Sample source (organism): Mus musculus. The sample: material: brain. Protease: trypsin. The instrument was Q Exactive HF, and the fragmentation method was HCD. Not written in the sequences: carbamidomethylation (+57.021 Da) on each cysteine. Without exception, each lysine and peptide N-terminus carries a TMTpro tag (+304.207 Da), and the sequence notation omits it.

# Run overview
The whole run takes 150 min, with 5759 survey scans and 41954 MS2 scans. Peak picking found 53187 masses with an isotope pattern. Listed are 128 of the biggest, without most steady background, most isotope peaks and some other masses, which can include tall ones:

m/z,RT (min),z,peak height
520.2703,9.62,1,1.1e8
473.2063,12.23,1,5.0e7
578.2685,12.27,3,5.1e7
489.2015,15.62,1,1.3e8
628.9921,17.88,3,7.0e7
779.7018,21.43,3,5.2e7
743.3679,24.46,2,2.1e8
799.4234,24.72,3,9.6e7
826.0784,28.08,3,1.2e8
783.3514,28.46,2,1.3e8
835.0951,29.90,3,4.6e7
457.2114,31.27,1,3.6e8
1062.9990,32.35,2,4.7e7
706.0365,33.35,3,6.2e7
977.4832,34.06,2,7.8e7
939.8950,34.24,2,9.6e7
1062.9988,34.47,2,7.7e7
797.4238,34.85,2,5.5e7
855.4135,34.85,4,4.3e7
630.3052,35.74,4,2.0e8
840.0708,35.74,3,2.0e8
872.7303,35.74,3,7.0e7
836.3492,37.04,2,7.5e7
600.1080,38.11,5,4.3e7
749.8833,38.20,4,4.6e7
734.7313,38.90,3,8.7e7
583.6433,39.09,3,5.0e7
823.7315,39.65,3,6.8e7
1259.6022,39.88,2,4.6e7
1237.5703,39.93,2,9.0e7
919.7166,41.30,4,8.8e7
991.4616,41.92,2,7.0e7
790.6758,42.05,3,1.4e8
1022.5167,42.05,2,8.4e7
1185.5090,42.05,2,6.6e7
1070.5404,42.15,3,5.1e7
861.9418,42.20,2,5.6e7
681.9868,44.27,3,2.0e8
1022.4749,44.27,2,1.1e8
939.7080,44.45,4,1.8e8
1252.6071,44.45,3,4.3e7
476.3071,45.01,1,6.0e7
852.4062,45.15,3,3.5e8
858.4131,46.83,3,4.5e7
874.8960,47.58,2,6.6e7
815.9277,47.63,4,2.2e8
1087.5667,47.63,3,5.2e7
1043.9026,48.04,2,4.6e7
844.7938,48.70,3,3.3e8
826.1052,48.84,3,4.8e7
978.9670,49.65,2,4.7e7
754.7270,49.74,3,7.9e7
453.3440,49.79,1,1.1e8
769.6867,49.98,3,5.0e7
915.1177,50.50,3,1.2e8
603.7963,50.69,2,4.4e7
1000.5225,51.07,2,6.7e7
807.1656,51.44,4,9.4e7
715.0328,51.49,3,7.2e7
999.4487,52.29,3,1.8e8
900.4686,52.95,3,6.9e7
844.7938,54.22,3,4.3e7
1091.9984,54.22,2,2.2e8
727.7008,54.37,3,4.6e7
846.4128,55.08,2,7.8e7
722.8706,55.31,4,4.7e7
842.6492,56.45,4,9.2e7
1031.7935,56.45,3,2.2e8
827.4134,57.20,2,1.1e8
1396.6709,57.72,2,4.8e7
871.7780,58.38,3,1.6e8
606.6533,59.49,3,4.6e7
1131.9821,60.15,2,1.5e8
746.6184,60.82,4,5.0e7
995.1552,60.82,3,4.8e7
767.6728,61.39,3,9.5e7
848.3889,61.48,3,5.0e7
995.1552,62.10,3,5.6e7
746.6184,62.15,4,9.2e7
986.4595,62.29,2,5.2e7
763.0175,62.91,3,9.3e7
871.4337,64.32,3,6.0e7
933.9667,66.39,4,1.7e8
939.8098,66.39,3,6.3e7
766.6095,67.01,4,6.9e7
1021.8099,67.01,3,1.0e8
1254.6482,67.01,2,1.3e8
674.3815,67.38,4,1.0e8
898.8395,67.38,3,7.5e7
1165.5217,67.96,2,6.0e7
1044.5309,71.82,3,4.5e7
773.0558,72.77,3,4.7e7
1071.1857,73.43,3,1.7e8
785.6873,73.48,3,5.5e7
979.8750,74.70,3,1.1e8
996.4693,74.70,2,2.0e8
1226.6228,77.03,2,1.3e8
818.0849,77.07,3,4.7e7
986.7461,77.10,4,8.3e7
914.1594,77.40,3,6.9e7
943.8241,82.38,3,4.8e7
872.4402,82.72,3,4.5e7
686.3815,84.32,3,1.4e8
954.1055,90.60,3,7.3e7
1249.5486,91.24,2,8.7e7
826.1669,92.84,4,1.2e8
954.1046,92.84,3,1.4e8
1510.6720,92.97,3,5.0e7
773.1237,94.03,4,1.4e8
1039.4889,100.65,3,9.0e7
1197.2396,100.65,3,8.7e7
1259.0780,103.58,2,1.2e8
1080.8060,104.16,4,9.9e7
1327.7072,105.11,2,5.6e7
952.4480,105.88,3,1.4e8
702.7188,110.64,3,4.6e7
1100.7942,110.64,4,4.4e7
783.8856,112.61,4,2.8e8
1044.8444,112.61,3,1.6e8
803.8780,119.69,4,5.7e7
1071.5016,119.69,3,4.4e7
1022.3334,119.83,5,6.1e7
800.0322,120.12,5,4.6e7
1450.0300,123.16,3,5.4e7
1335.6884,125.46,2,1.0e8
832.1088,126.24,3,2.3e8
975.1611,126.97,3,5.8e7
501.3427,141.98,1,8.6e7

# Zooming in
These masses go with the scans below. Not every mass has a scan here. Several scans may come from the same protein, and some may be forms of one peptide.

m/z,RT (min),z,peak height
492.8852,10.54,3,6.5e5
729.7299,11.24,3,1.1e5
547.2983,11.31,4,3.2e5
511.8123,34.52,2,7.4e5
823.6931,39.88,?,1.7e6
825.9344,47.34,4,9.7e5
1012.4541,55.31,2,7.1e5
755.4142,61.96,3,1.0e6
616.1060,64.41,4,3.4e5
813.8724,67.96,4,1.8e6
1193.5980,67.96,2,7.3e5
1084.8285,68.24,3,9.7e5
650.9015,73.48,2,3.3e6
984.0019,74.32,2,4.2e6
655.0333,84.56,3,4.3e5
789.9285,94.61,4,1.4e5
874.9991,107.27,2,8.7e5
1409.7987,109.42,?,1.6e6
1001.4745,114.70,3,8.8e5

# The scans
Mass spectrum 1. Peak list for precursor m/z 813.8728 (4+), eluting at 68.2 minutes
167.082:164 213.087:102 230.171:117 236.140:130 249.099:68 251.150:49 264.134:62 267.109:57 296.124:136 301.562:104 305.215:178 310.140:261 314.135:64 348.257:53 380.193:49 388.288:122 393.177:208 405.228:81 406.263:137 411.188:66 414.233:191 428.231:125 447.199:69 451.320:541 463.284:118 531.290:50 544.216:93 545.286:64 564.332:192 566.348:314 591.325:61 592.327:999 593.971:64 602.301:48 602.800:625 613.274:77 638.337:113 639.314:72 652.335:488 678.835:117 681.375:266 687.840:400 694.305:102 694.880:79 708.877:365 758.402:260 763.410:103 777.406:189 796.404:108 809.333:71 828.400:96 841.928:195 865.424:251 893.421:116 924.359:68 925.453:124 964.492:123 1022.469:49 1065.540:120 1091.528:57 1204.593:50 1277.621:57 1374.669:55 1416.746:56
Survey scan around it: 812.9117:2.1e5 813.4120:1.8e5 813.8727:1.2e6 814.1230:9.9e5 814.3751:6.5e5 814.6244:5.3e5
Assignment: TGEPS[+79.9663]PPHDVLHEPPDTVS[+79.9663]DDDK
Assignment confidence: 99%
Other candidates: none found
Source protein: RalA-binding protein 1 (Ralbp1, Q62172)
Labelled peaks:
| m/z | ion |
|---|---|
| 451.32 | y1 |
| 566.35 | y2 |
| 681.38 | y3 |
| 796.40 | y4 |
| 406.26 | b1 |
| 463.28 | b2 |
| 592.33 | b3 |
| 865.42 | y5-98 |
| 964.49 | y6-98 |
| 1065.54 | y7-98 |
| 1277.62 | y9-98 |
| 639.31 | y9-98(2+) |
| 1374.67 | y10-98 |
| 687.84 | y10-98(2+) |
| 758.40 | b5-98 |
| 545.29 | b8-98(2+) |
| 1204.59 | b9-98 |
| 602.80 | b9-98(2+) |
| 652.34 | b10-98(2+) |
| 1416.75 | b11-98 |
| 708.88 | b11-98(2+) |
| 777.41 | b12-98(2+) |
| 841.93 | b13-98(2+) |
| 564.33 | a3 |
| 213.09 | internal-PD |
| 249.10 | internal-HE-18 |
| 251.15 | internal-LH |
| 267.11 | internal-HE |
| 296.12 | internal-PDT-18 |
| 310.14 | internal-PPD |
| 314.14 | internal-PDT |
| 380.19 | internal-LHE |
| 411.19 | internal-PPDT |
| 447.20 | internal-PPHD |
| 305.22 | whole tag |

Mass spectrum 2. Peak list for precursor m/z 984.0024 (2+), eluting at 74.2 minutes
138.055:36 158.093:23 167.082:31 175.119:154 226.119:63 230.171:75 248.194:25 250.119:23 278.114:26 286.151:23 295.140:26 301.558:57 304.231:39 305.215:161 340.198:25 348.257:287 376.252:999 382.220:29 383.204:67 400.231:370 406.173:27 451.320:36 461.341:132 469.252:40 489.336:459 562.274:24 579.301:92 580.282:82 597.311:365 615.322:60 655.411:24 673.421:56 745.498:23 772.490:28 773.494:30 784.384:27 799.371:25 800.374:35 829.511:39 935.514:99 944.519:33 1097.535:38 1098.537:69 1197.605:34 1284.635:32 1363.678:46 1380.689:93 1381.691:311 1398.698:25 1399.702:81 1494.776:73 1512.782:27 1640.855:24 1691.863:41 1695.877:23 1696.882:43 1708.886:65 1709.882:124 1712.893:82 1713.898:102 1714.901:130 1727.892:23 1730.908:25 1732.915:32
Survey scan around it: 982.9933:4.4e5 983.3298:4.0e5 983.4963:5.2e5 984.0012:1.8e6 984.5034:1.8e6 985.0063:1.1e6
Assignment: ALPSVGLQSDQS[+79.9663]PQR
Assignment confidence: 90%
Other candidates: ALPSVGLQS[+79.9663]DQSPQR - 10%
Same sequence; the site is what is uncertain.
Source protein: Anion exchange protein 3 (Slc4a3, P16283)
Labelled peaks under the best match:
| m/z | ion |
|---|---|
| 175.12 | y1 |
| 400.23 | y3 |
| 376.25 | b1 |
| 489.34 | b2 |
| 673.42 | b4 |
| 772.49 | b5 |
| 829.51 | b6 |
| 158.09 | y1-17 |
| 286.15 | y2-17 |
| 382.22 | y3-18 |
| 383.20 | y3-17 |
| 469.25 | y4-98 |
| 597.31 | y5-98 |
| 799.37 | y7-98 |
| 1097.54 | y10-98 |
| 1380.69 | y13-98 |
| 655.41 | b4-18 |
| 348.26 | a1 |
| 461.34 | a2 |
| 226.12 | internal-PQ |
| 305.22 | whole tag |

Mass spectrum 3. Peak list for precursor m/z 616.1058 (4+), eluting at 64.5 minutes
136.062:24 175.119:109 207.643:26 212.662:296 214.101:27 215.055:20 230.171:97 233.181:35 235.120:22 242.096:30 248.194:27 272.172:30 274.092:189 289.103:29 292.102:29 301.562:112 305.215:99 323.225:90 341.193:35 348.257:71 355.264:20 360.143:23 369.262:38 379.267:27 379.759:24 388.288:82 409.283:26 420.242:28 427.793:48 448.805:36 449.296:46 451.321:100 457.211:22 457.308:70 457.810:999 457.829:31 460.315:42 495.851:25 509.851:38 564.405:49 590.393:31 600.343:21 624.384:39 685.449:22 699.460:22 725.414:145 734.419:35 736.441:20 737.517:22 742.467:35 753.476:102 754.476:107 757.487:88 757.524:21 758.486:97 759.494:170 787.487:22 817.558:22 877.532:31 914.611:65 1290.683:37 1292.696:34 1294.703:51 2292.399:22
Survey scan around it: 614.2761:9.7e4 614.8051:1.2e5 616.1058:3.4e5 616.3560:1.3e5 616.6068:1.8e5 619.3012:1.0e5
Assignment: KLS[+79.9663]VGGDSDPPLKR
Assignment confidence: 98%
Other candidates: none found
Source protein: Zinc finger CCCH domain-containing protein 11A (Zc3h11a, Q6NZF1)
Labelled peaks:
| m/z | ion |
|---|---|
| 175.12 | y1 |
| 817.56 | y4 |
| 409.28 | y4(2+) |
| 914.61 | y5 |
| 457.81 | y5(2+) |
| 737.52 | b1 |
| 369.26 | b1(2+) |
| 590.39 | y2-17 |
| 449.30 | y5-17(2+) |
| 460.32 | b3-98(2+) |
| 509.85 | b4-98(2+) |
| 624.38 | b7-98(2+) |
| 725.41 | b9-98(2+) |
| 305.22 | whole tag |

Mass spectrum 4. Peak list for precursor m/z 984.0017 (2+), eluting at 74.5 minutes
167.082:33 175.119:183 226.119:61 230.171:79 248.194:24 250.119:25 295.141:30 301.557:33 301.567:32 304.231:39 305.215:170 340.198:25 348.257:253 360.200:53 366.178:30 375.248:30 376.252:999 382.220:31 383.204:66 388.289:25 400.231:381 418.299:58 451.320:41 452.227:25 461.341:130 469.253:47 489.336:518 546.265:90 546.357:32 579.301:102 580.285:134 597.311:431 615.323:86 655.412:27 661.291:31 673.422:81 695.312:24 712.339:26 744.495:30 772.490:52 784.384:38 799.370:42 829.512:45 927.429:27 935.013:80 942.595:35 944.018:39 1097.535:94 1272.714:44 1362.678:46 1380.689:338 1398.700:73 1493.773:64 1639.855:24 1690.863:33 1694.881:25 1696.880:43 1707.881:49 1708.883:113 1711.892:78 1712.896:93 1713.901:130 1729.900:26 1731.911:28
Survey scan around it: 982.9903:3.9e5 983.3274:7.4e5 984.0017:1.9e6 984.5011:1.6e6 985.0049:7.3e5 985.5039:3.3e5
The same precursor as scan 2 and at about the same time. Shared peaks include scan 2's b1, b2, b4, b5, b6, y1 and y3.
Assignment: ALPSVGLQSDQS[+79.9663]PQR
Assignment confidence: 99%
Other candidates: none found
Source protein: Anion exchange protein 3 (Slc4a3, P16283)
Labelled peaks:
| m/z | ion |
|---|---|
| 175.12 | y1 |
| 400.23 | y3 |
| 376.25 | b1 |
| 489.34 | b2 |
| 673.42 | b4 |
| 772.49 | b5 |
| 829.51 | b6 |
| 942.60 | b7 |
| 1272.71 | b10 |
| 382.22 | y3-18 |
| 383.20 | y3-17 |
| 469.25 | y4-98 |
| 597.31 | y5-98 |
| 712.34 | y6-98 |
| 799.37 | y7-98 |
| 927.43 | y8-98 |
| 1097.54 | y10-98 |
| 1380.69 | y13-98 |
| 1493.77 | y14-98 |
| 655.41 | b4-18 |
| 348.26 | a1 |
| 461.34 | a2 |
| 744.50 | a5 |
| 935.01 | prec-98(2+) |
| 226.12 | internal-PQ |
| 305.22 | whole tag |

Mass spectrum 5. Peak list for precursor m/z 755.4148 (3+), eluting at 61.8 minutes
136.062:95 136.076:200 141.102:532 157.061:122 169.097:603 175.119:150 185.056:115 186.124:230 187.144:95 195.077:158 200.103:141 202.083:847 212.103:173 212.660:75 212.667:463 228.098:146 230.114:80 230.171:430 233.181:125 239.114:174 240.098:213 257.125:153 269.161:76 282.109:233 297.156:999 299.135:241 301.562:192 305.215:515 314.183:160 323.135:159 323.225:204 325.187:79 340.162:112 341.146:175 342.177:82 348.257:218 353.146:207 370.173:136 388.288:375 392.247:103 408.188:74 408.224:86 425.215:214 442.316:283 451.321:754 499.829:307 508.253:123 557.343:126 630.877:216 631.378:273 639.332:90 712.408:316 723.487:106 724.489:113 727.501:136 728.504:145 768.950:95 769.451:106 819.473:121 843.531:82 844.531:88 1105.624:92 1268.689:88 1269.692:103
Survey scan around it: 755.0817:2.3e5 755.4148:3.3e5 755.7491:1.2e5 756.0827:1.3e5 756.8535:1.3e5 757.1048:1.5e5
Assignment: not identified

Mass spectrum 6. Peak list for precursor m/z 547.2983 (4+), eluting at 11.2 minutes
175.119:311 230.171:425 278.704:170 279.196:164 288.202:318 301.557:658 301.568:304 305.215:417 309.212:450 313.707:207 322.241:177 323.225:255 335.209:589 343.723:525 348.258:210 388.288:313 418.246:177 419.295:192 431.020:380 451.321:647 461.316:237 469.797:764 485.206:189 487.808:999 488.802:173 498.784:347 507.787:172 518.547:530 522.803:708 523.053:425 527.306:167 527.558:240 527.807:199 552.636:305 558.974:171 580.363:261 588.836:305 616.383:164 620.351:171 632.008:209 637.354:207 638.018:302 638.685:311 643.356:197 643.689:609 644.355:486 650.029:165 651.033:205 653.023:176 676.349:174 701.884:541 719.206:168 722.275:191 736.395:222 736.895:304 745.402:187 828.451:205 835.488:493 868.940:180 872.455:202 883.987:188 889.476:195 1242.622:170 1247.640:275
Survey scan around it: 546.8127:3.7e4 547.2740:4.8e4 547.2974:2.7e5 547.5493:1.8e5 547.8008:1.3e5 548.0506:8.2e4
Assignment: RRS[+79.9663]PEQGRPSAEK
Assignment confidence: 99%
Other candidates: none found
Source protein: Protein FAM117B (Fam117b, Q3U3E2)
Labelled peaks:
| m/z | ion |
|---|---|
| 451.32 | y1 |
| 580.36 | y2 |
| 835.49 | y5 |
| 418.25 | y5(2+) |
| 588.84 | y8(2+) |
| 701.88 | y10(2+) |
| 461.32 | b1 |
| 309.21 | b2(2+) |
| 676.35 | b8(2+) |
| 644.36 | y9-18(2+) |
| 736.40 | y11-98(2+) |
| 343.72 | b3-98(2+) |
| 522.80 | prec-98(4+) |
| 305.22 | whole tag |
| 523.05 | prec-98(4+) iso1 |
| 736.90 | y11-98(2+) iso1 |

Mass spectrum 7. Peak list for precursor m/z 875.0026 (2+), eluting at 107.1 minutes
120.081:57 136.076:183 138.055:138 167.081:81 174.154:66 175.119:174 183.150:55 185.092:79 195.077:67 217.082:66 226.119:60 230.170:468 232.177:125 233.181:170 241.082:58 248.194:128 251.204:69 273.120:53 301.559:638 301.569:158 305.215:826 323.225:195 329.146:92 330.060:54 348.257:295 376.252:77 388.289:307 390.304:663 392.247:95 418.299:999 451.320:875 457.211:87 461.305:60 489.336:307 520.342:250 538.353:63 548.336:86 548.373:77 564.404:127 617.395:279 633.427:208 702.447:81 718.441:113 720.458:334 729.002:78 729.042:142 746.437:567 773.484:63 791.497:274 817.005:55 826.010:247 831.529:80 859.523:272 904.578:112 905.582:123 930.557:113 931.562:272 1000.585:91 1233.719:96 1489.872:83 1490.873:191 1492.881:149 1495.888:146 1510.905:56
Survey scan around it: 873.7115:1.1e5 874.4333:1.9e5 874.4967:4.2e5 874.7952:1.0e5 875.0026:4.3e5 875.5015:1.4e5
Assignment: IAQEIASLS[+79.9663]K with an M+1 precursor
Assignment confidence: 75%
Other candidates: IAQEIAS[+79.9663]LSK with an M+1 precursor - 20%
Same sequence; the site is what is uncertain.
Source protein: RalA-binding protein 1 (Ralbp1, Q62172)
Labelled peaks under the best match:
| m/z | ion |
|---|---|
| 451.32 | y1 |
| 418.30 | b1 |
| 489.34 | b2 |
| 617.40 | b3 |
| 746.44 | b4 |
| 859.52 | b5 |
| 930.56 | b6 |
| 520.34 | y2-98 |
| 633.43 | y3-98 |
| 720.46 | y4-98 |
| 791.50 | y5-98 |
| 904.58 | y6-98 |
| 390.30 | a1 |
| 718.44 | a4 |
| 831.53 | a5 |
| 329.15 | internal-AQE |
| 305.22 | whole tag |
| 905.58 | y6-98 iso1 |
| 931.56 | b6 iso1 |

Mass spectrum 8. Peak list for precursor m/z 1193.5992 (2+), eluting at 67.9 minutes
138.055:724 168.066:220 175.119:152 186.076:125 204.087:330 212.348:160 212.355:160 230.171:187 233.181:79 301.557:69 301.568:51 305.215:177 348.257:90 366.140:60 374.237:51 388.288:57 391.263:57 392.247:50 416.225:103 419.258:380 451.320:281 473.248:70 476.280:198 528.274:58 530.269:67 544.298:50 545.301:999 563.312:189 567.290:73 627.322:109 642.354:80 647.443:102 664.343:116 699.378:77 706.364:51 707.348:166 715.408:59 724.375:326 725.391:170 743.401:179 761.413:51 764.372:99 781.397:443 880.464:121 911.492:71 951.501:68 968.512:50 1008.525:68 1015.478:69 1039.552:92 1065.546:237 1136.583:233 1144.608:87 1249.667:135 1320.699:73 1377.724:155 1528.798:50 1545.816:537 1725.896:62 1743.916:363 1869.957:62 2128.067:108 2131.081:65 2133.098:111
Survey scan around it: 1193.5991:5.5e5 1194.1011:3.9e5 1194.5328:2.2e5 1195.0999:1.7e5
Assignment: NGS[+79.9663]PTPAGALAGGAVGPPGGPGSR
Assignment confidence: 60%
Other candidates: NGSPT[+79.9663]PAGALAGGAVGPPGGPGSR - 35%
Same sequence; the site is what is uncertain.
Source protein: Protein FAM117B (Fam117b, Q3U3E2)
Labelled peaks under the best match:
| m/z | ion |
|---|---|
| 175.12 | y1 |
| 416.23 | y4 |
| 473.25 | y5 |
| 530.27 | y6 |
| 627.32 | y7 |
| 724.38 | y8 |
| 781.40 | y9 |
| 880.46 | y10 |
| 951.50 | y11 |
| 1008.53 | y12 |
| 1065.55 | y13 |
| 1136.58 | y14 |
| 1249.67 | y15 |
| 1320.70 | y16 |
| 1377.72 | y17 |
| 1545.82 | y19 |
| 1743.92 | y21 |
| 419.26 | b1 |
| 476.28 | b2 |
| 706.36 | y8-18 |
| 707.35 | y8-17 |
| 764.37 | y9-17 |
| 1528.80 | y19-17 |
| 1725.90 | y21-18 |
| 1869.96 | y23-98 |
| 545.30 | b3-98 |
| 642.35 | b4-98 |
| 743.40 | b5-98 |
| 911.49 | b7-98 |
| 968.51 | b8-98 |
| 1039.55 | b9-98 |
| 391.26 | a1 |
| 1144.61 | prec-98(2+) |
| 305.22 | whole tag |

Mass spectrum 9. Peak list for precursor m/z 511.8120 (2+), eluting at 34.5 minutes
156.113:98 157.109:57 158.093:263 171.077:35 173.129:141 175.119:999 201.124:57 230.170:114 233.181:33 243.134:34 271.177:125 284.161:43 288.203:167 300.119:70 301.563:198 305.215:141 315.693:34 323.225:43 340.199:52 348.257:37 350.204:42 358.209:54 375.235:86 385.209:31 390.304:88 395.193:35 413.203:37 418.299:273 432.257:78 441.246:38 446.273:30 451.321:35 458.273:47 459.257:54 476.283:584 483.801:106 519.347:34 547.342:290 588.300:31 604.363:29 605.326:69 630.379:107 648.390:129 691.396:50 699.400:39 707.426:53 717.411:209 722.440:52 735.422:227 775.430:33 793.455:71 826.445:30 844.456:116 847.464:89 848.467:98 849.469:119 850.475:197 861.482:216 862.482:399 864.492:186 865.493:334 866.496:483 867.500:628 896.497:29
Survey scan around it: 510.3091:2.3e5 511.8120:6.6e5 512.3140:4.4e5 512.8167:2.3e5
Assignment: unknown

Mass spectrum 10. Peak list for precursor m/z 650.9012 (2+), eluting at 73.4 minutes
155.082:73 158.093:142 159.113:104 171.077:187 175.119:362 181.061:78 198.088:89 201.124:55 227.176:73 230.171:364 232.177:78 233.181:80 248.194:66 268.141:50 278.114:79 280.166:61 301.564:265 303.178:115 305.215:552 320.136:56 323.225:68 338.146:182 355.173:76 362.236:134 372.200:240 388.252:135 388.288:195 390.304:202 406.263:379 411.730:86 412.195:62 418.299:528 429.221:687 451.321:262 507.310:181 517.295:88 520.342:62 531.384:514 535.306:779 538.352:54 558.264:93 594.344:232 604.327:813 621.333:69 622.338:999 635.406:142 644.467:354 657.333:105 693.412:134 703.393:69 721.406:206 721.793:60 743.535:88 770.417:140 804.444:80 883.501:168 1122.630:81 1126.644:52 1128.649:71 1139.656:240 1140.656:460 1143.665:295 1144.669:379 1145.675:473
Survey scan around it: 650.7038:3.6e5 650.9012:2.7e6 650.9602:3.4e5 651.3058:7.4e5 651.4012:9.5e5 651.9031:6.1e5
Assignment: LILAFTYR
Assignment confidence: 55%
Other candidates: none found
Source protein: Sodium/myo-inositol cotransporter (Slc5a3, Q9JKZ2), if the peptide is right
Labelled peaks:
| m/z | ion |
|---|---|
| 175.12 | y1 |
| 657.33 | y5 |
| 770.42 | y6 |
| 883.50 | y7 |
| 418.30 | b1 |
| 531.38 | b2 |
| 644.47 | b3 |
| 158.09 | y1-17 |
| 390.30 | a1 |
| 305.22 | whole tag |

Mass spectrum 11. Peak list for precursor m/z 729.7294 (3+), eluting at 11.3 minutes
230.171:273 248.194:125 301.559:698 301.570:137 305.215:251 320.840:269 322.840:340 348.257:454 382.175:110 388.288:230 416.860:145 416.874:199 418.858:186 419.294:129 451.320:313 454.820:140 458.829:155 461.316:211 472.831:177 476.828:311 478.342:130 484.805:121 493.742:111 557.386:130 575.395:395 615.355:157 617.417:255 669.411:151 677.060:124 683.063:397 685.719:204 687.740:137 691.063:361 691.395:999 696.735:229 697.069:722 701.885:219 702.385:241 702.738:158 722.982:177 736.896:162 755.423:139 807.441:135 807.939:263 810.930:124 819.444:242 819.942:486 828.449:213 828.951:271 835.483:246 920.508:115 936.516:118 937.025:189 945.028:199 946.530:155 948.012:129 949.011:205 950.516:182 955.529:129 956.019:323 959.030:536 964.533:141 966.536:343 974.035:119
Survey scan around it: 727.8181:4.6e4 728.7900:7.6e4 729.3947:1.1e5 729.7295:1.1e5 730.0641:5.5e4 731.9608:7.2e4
Assignment: RRS[+79.9663]PEQGRPSAEK with an M+1 precursor
Assignment confidence: 35%
Other candidates: none found
Source protein: Protein FAM117B (Fam117b, Q3U3E2), if the peptide is right
Labelled peaks:
| m/z | ion |
|---|---|
| 451.32 | y1 |
| 835.48 | y5 |
| 701.89 | y10(2+) |
| 461.32 | b1 |
| 617.42 | b2 |
| 819.44 | b12-98(2+) |
| 696.74 | prec-98(3+) |
| 305.22 | whole tag |
| 697.07 | prec-98(3+) iso1 |
| 702.39 | y10(2+) iso1 |
| 819.94 | b12-98(2+) iso1 |

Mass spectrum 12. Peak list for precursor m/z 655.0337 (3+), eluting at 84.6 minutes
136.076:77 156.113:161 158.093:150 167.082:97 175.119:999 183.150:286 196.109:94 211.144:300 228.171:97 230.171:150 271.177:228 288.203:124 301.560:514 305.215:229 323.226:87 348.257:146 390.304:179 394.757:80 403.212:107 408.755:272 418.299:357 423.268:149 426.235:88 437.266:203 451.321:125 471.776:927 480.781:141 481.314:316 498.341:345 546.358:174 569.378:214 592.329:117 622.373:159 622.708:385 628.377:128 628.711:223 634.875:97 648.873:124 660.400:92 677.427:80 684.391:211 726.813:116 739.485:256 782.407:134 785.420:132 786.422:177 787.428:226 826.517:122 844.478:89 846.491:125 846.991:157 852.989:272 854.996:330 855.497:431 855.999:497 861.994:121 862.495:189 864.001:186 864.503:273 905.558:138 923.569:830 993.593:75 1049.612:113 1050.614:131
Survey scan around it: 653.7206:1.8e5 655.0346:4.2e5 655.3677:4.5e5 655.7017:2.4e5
Assignment: IQGGRGS[+79.9663]PSGLAPILR
Assignment confidence: 99%
Other candidates: none found
Source protein: Anion exchange protein 3 (Slc4a3, P16283)
Labelled peaks:
| m/z | ion |
|---|---|
| 175.12 | y1 |
| 288.20 | y2 |
| 498.34 | y4 |
| 569.38 | y5 |
| 739.49 | y7 |
| 826.52 | y8 |
| 923.57 | y9 |
| 418.30 | b1 |
| 546.36 | b2 |
| 660.40 | b4 |
| 408.76 | b5(2+) |
| 437.27 | b6(2+) |
| 158.09 | y1-17 |
| 271.18 | y2-17 |
| 481.31 | y4-17 |
| 905.56 | y9-18 |
| 1049.61 | y11-98 |
| 471.78 | b7-98(2+) |
| 592.33 | b10-98(2+) |
| 648.87 | b11-98(2+) |
| 684.39 | b12-98(2+) |
| 390.30 | a1 |
| 622.37 | prec-98(3+) |
| 183.15 | internal-PI-28 |
| 211.14 | internal-PI |
| 426.24 | internal-PSGLA |
| 305.22 | whole tag |
| 1050.61 | y11-98 iso1 |

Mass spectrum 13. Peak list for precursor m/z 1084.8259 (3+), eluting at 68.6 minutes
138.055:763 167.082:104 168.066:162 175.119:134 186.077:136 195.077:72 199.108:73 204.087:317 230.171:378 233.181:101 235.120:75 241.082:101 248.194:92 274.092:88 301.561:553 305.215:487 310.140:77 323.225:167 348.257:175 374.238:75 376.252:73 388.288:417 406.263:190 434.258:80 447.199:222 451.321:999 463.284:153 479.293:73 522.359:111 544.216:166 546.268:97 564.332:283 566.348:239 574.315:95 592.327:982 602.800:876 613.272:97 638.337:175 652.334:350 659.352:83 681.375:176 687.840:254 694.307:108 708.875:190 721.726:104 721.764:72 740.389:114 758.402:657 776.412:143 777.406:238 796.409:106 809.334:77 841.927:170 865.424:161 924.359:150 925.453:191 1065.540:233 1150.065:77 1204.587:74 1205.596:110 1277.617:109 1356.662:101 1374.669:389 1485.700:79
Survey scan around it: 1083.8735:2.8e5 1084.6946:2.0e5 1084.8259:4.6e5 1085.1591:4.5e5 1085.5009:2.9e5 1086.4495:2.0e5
The same neutral mass as scan 1, in a different charge state and at about the same time. The peaks in common include scan 1's b1, b2, b3, y1, y2, y3 and y4.
Assignment: TGEPS[+79.9663]PPHDVLHEPPDTVS[+79.9663]DDDK
Assignment confidence: 95%
Other candidates: none found
Source protein: RalA-binding protein 1 (Ralbp1, Q62172)
Labelled peaks:
| m/z | ion |
|---|---|
| 451.32 | y1 |
| 566.35 | y2 |
| 681.38 | y3 |
| 796.41 | y4 |
| 406.26 | b1 |
| 463.28 | b2 |
| 592.33 | b3 |
| 865.42 | y5-98 |
| 1065.54 | y7-98 |
| 1277.62 | y9-98 |
| 1374.67 | y10-98 |
| 687.84 | y10-98(2+) |
| 1150.07 | y18-98(2+) |
| 574.32 | b3-18 |
| 758.40 | b5-98 |
| 1204.59 | b9-98 |
| 602.80 | b9-98(2+) |
| 652.33 | b10-98(2+) |
| 708.88 | b11-98(2+) |
| 777.41 | b12-98(2+) |
| 841.93 | b13-98(2+) |
| 564.33 | a3 |
| 235.12 | internal-PH |
| 310.14 | internal-PPD |
| 447.20 | internal-PPHD |
| 546.27 | internal-PPHDV |
| 659.35 | internal-PPHDVL |
| 305.22 | whole tag |

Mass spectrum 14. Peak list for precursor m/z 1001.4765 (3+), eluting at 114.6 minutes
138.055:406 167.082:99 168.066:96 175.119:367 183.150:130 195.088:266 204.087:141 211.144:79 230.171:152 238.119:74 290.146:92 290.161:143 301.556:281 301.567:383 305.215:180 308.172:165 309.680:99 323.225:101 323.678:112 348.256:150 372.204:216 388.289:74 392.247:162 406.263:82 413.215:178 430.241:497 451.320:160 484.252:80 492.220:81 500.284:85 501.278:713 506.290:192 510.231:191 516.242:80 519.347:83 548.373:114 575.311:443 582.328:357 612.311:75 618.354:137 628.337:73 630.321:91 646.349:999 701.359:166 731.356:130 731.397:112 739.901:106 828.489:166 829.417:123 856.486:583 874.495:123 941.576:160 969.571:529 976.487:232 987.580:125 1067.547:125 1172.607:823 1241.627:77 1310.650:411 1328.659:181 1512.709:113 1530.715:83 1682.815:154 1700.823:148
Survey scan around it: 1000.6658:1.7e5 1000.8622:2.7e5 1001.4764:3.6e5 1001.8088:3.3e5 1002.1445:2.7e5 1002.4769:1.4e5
Assignment: SNS[+79.9663]APLIHGLSDSS[+79.9663]PVFQAEAPSAR
Assignment confidence: 95%
Other candidates: SNS[+79.9663]APLIHGLSDS[+79.9663]SPVFQAEAPSAR - 5%
Same sequence; the site is what is uncertain.
Source protein: P2R1A-PPP2R2A-interacting phosphatase regulator 1 (Pabir1, Q9DB52)
Labelled peaks under the best match:
| m/z | ion |
|---|---|
| 175.12 | y1 |
| 430.24 | y4 |
| 501.28 | y5 |
| 630.32 | y6 |
| 701.36 | y7 |
| 829.42 | y8 |
| 976.49 | y9 |
| 1172.61 | y11 |
| 392.25 | b1 |
| 506.29 | b2 |
| 1067.55 | b7 |
| 413.22 | y4-17 |
| 484.25 | y5-17 |
| 612.31 | y6-18 |
| 1241.63 | y12-98 |
| 1328.66 | y13-98 |
| 1530.72 | y15-98 |
| 1700.82 | y17-98 |
| 575.31 | b3-98 |
| 646.35 | b4-98 |
| 856.49 | b6-98 |
| 969.57 | b7-98 |
| 582.33 | b9-98(2+) |
| 739.90 | b12-98(2+) |
| 183.15 | internal-PL-28 |
| 195.09 | internal-HG |
| 211.14 | internal-PL |
| 308.17 | internal-IHG |
| 305.22 | whole tag |

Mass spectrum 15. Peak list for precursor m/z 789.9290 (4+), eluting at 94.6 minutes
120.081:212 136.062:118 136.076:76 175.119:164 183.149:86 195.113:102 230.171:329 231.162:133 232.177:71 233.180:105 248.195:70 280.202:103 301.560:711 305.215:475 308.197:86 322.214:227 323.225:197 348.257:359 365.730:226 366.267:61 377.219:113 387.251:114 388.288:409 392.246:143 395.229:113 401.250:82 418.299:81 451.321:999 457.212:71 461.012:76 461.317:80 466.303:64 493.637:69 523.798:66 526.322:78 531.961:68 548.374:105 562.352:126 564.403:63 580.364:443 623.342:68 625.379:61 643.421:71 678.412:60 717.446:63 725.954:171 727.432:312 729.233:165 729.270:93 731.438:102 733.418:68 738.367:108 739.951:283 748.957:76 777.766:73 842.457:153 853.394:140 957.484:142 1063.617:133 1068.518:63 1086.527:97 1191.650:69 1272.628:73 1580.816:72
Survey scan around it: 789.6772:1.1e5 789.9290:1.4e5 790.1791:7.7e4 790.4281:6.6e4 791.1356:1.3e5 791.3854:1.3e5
Assignment: RLS[+79.9663]SASTGKPPLSVEDDFEK with an M+1 precursor
Assignment confidence: 95%
Other candidates: none found
Source protein: Zinc finger CCCH domain-containing protein 11A (Zc3h11a, Q6NZF1)
Labelled peaks:
| m/z | ion |
|---|---|
| 451.32 | y1 |
| 580.36 | y2 |
| 727.43 | y3 |
| 842.46 | y4 |
| 957.48 | y5 |
| 1086.53 | y6 |
| 1272.63 | y8 |
| 461.32 | b1 |
| 231.16 | b1(2+) |
| 562.35 | y2-18 |
| 1068.52 | y6-18 |
| 643.42 | b3-98 |
| 322.21 | b3-98(2+) |
| 365.73 | b4-98(2+) |
| 401.25 | b5-98(2+) |
| 523.80 | b8-98(2+) |
| 739.95 | b9-98(2+) |
| 308.20 | internal-PPL |
| 395.23 | internal-PPLS |
| 623.34 | internal-PPLSVE |
| 678.41 | internal-STGK |
| 120.08 | imm(F) |
| 305.22 | whole tag |

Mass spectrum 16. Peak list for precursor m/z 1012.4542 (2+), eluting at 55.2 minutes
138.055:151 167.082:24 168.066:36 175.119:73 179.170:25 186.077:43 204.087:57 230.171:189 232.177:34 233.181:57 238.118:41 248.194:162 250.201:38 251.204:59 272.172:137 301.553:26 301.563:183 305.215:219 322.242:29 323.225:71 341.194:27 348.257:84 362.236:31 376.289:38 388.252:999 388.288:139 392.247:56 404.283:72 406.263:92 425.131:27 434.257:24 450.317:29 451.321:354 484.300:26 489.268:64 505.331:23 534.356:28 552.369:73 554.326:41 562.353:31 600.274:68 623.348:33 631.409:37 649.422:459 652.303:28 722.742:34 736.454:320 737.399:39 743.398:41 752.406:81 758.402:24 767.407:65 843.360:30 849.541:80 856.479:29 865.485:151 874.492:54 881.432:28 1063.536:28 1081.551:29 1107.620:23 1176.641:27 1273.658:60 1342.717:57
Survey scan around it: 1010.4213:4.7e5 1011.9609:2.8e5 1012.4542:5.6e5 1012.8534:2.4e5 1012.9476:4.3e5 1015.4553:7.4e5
Assignment: T[+79.9663]PS[+79.9663]S[+79.9663]EEISPTK
Assignment confidence: 95%
Other candidates: none found
Source protein: RalA-binding protein 1 (Ralbp1, Q62172)
Labelled peaks:
| m/z | ion |
|---|---|
| 451.32 | y1 |
| 552.37 | y2 |
| 649.42 | y3 |
| 736.45 | y4 |
| 849.54 | y5 |
| 1107.62 | y7 |
| 534.36 | y2-18 |
| 631.41 | y3-18 |
| 1176.64 | y8-98 |
| 652.30 | b3-98 |
| 305.22 | whole tag |

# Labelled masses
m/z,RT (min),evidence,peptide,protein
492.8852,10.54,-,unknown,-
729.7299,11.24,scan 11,RRS[+79.9663]PEQGRPSAEK with an M+1 precursor (only a guess),"Fam117b, if the peptide is right"
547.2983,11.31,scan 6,RRS[+79.9663]PEQGRPSAEK,Fam117b
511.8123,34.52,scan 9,unknown,-
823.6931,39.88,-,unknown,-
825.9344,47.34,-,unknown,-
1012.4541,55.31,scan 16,T[+79.9663]PS[+79.9663]S[+79.9663]EEISPTK,Ralbp1
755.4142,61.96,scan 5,unknown,-
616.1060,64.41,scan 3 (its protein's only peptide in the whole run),KLS[+79.9663]VGGDSDPPLKR,Zc3h11a (rests on one peptide)
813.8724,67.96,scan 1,TGEPS[+79.9663]PPHDVLHEPPDTVS[+79.9663]DDDK,Ralbp1
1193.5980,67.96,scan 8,NGS[+79.9663]PTPAGALAGGAVGPPGGPGSR (site uncertain),Fam117b
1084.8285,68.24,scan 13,TGEPS[+79.9663]PPHDVLHEPPDTVS[+79.9663]DDDK,Ralbp1
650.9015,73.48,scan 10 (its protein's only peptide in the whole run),LILAFTYR (uncertain),"Slc5a3, if the peptide is right (rests on one peptide)"
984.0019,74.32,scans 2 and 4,ALPSVGLQSDQS[+79.9663]PQR,Slc4a3
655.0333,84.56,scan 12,IQGGRGS[+79.9663]PSGLAPILR,Slc4a3
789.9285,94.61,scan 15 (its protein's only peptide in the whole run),RLS[+79.9663]SASTGKPPLSVEDDFEK with an M+1 precursor,Zc3h11a (rests on one peptide)
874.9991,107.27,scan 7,IAQEIASLS[+79.9663]K with an M+1 precursor (site uncertain),Ralbp1
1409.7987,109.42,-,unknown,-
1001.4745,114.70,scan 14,SNS[+79.9663]APLIHGLSDSS[+79.9663]PVFQAEAPSAR (site uncertain),Pabir1

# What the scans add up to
- Scans 1, 7, 13 and 16: 3 peptides of RalA-binding protein 1 (Ralbp1, Q62172). These scans cover residues 27-37, 44-66 and 455-464 of its 648 residues.
- Scans 2, 4 and 12: 2 peptides of Anion exchange protein 3 (Slc4a3, P16283). These scans cover residues 187-201 and 290-305 of its 1227 residues.
- Scans 3 and 15: 2 peptides of Zinc finger CCCH domain-containing protein 11A (Zc3h11a, Q6NZF1). These scans cover residues 287-300 and 738-757 of its 792 residues.
- Scans 6 and 8: 2 peptides of Protein FAM117B (Fam117b, Q3U3E2). These scans cover residues 8-31 and 174-186 of its 584 residues. Scan 11 may belong here too.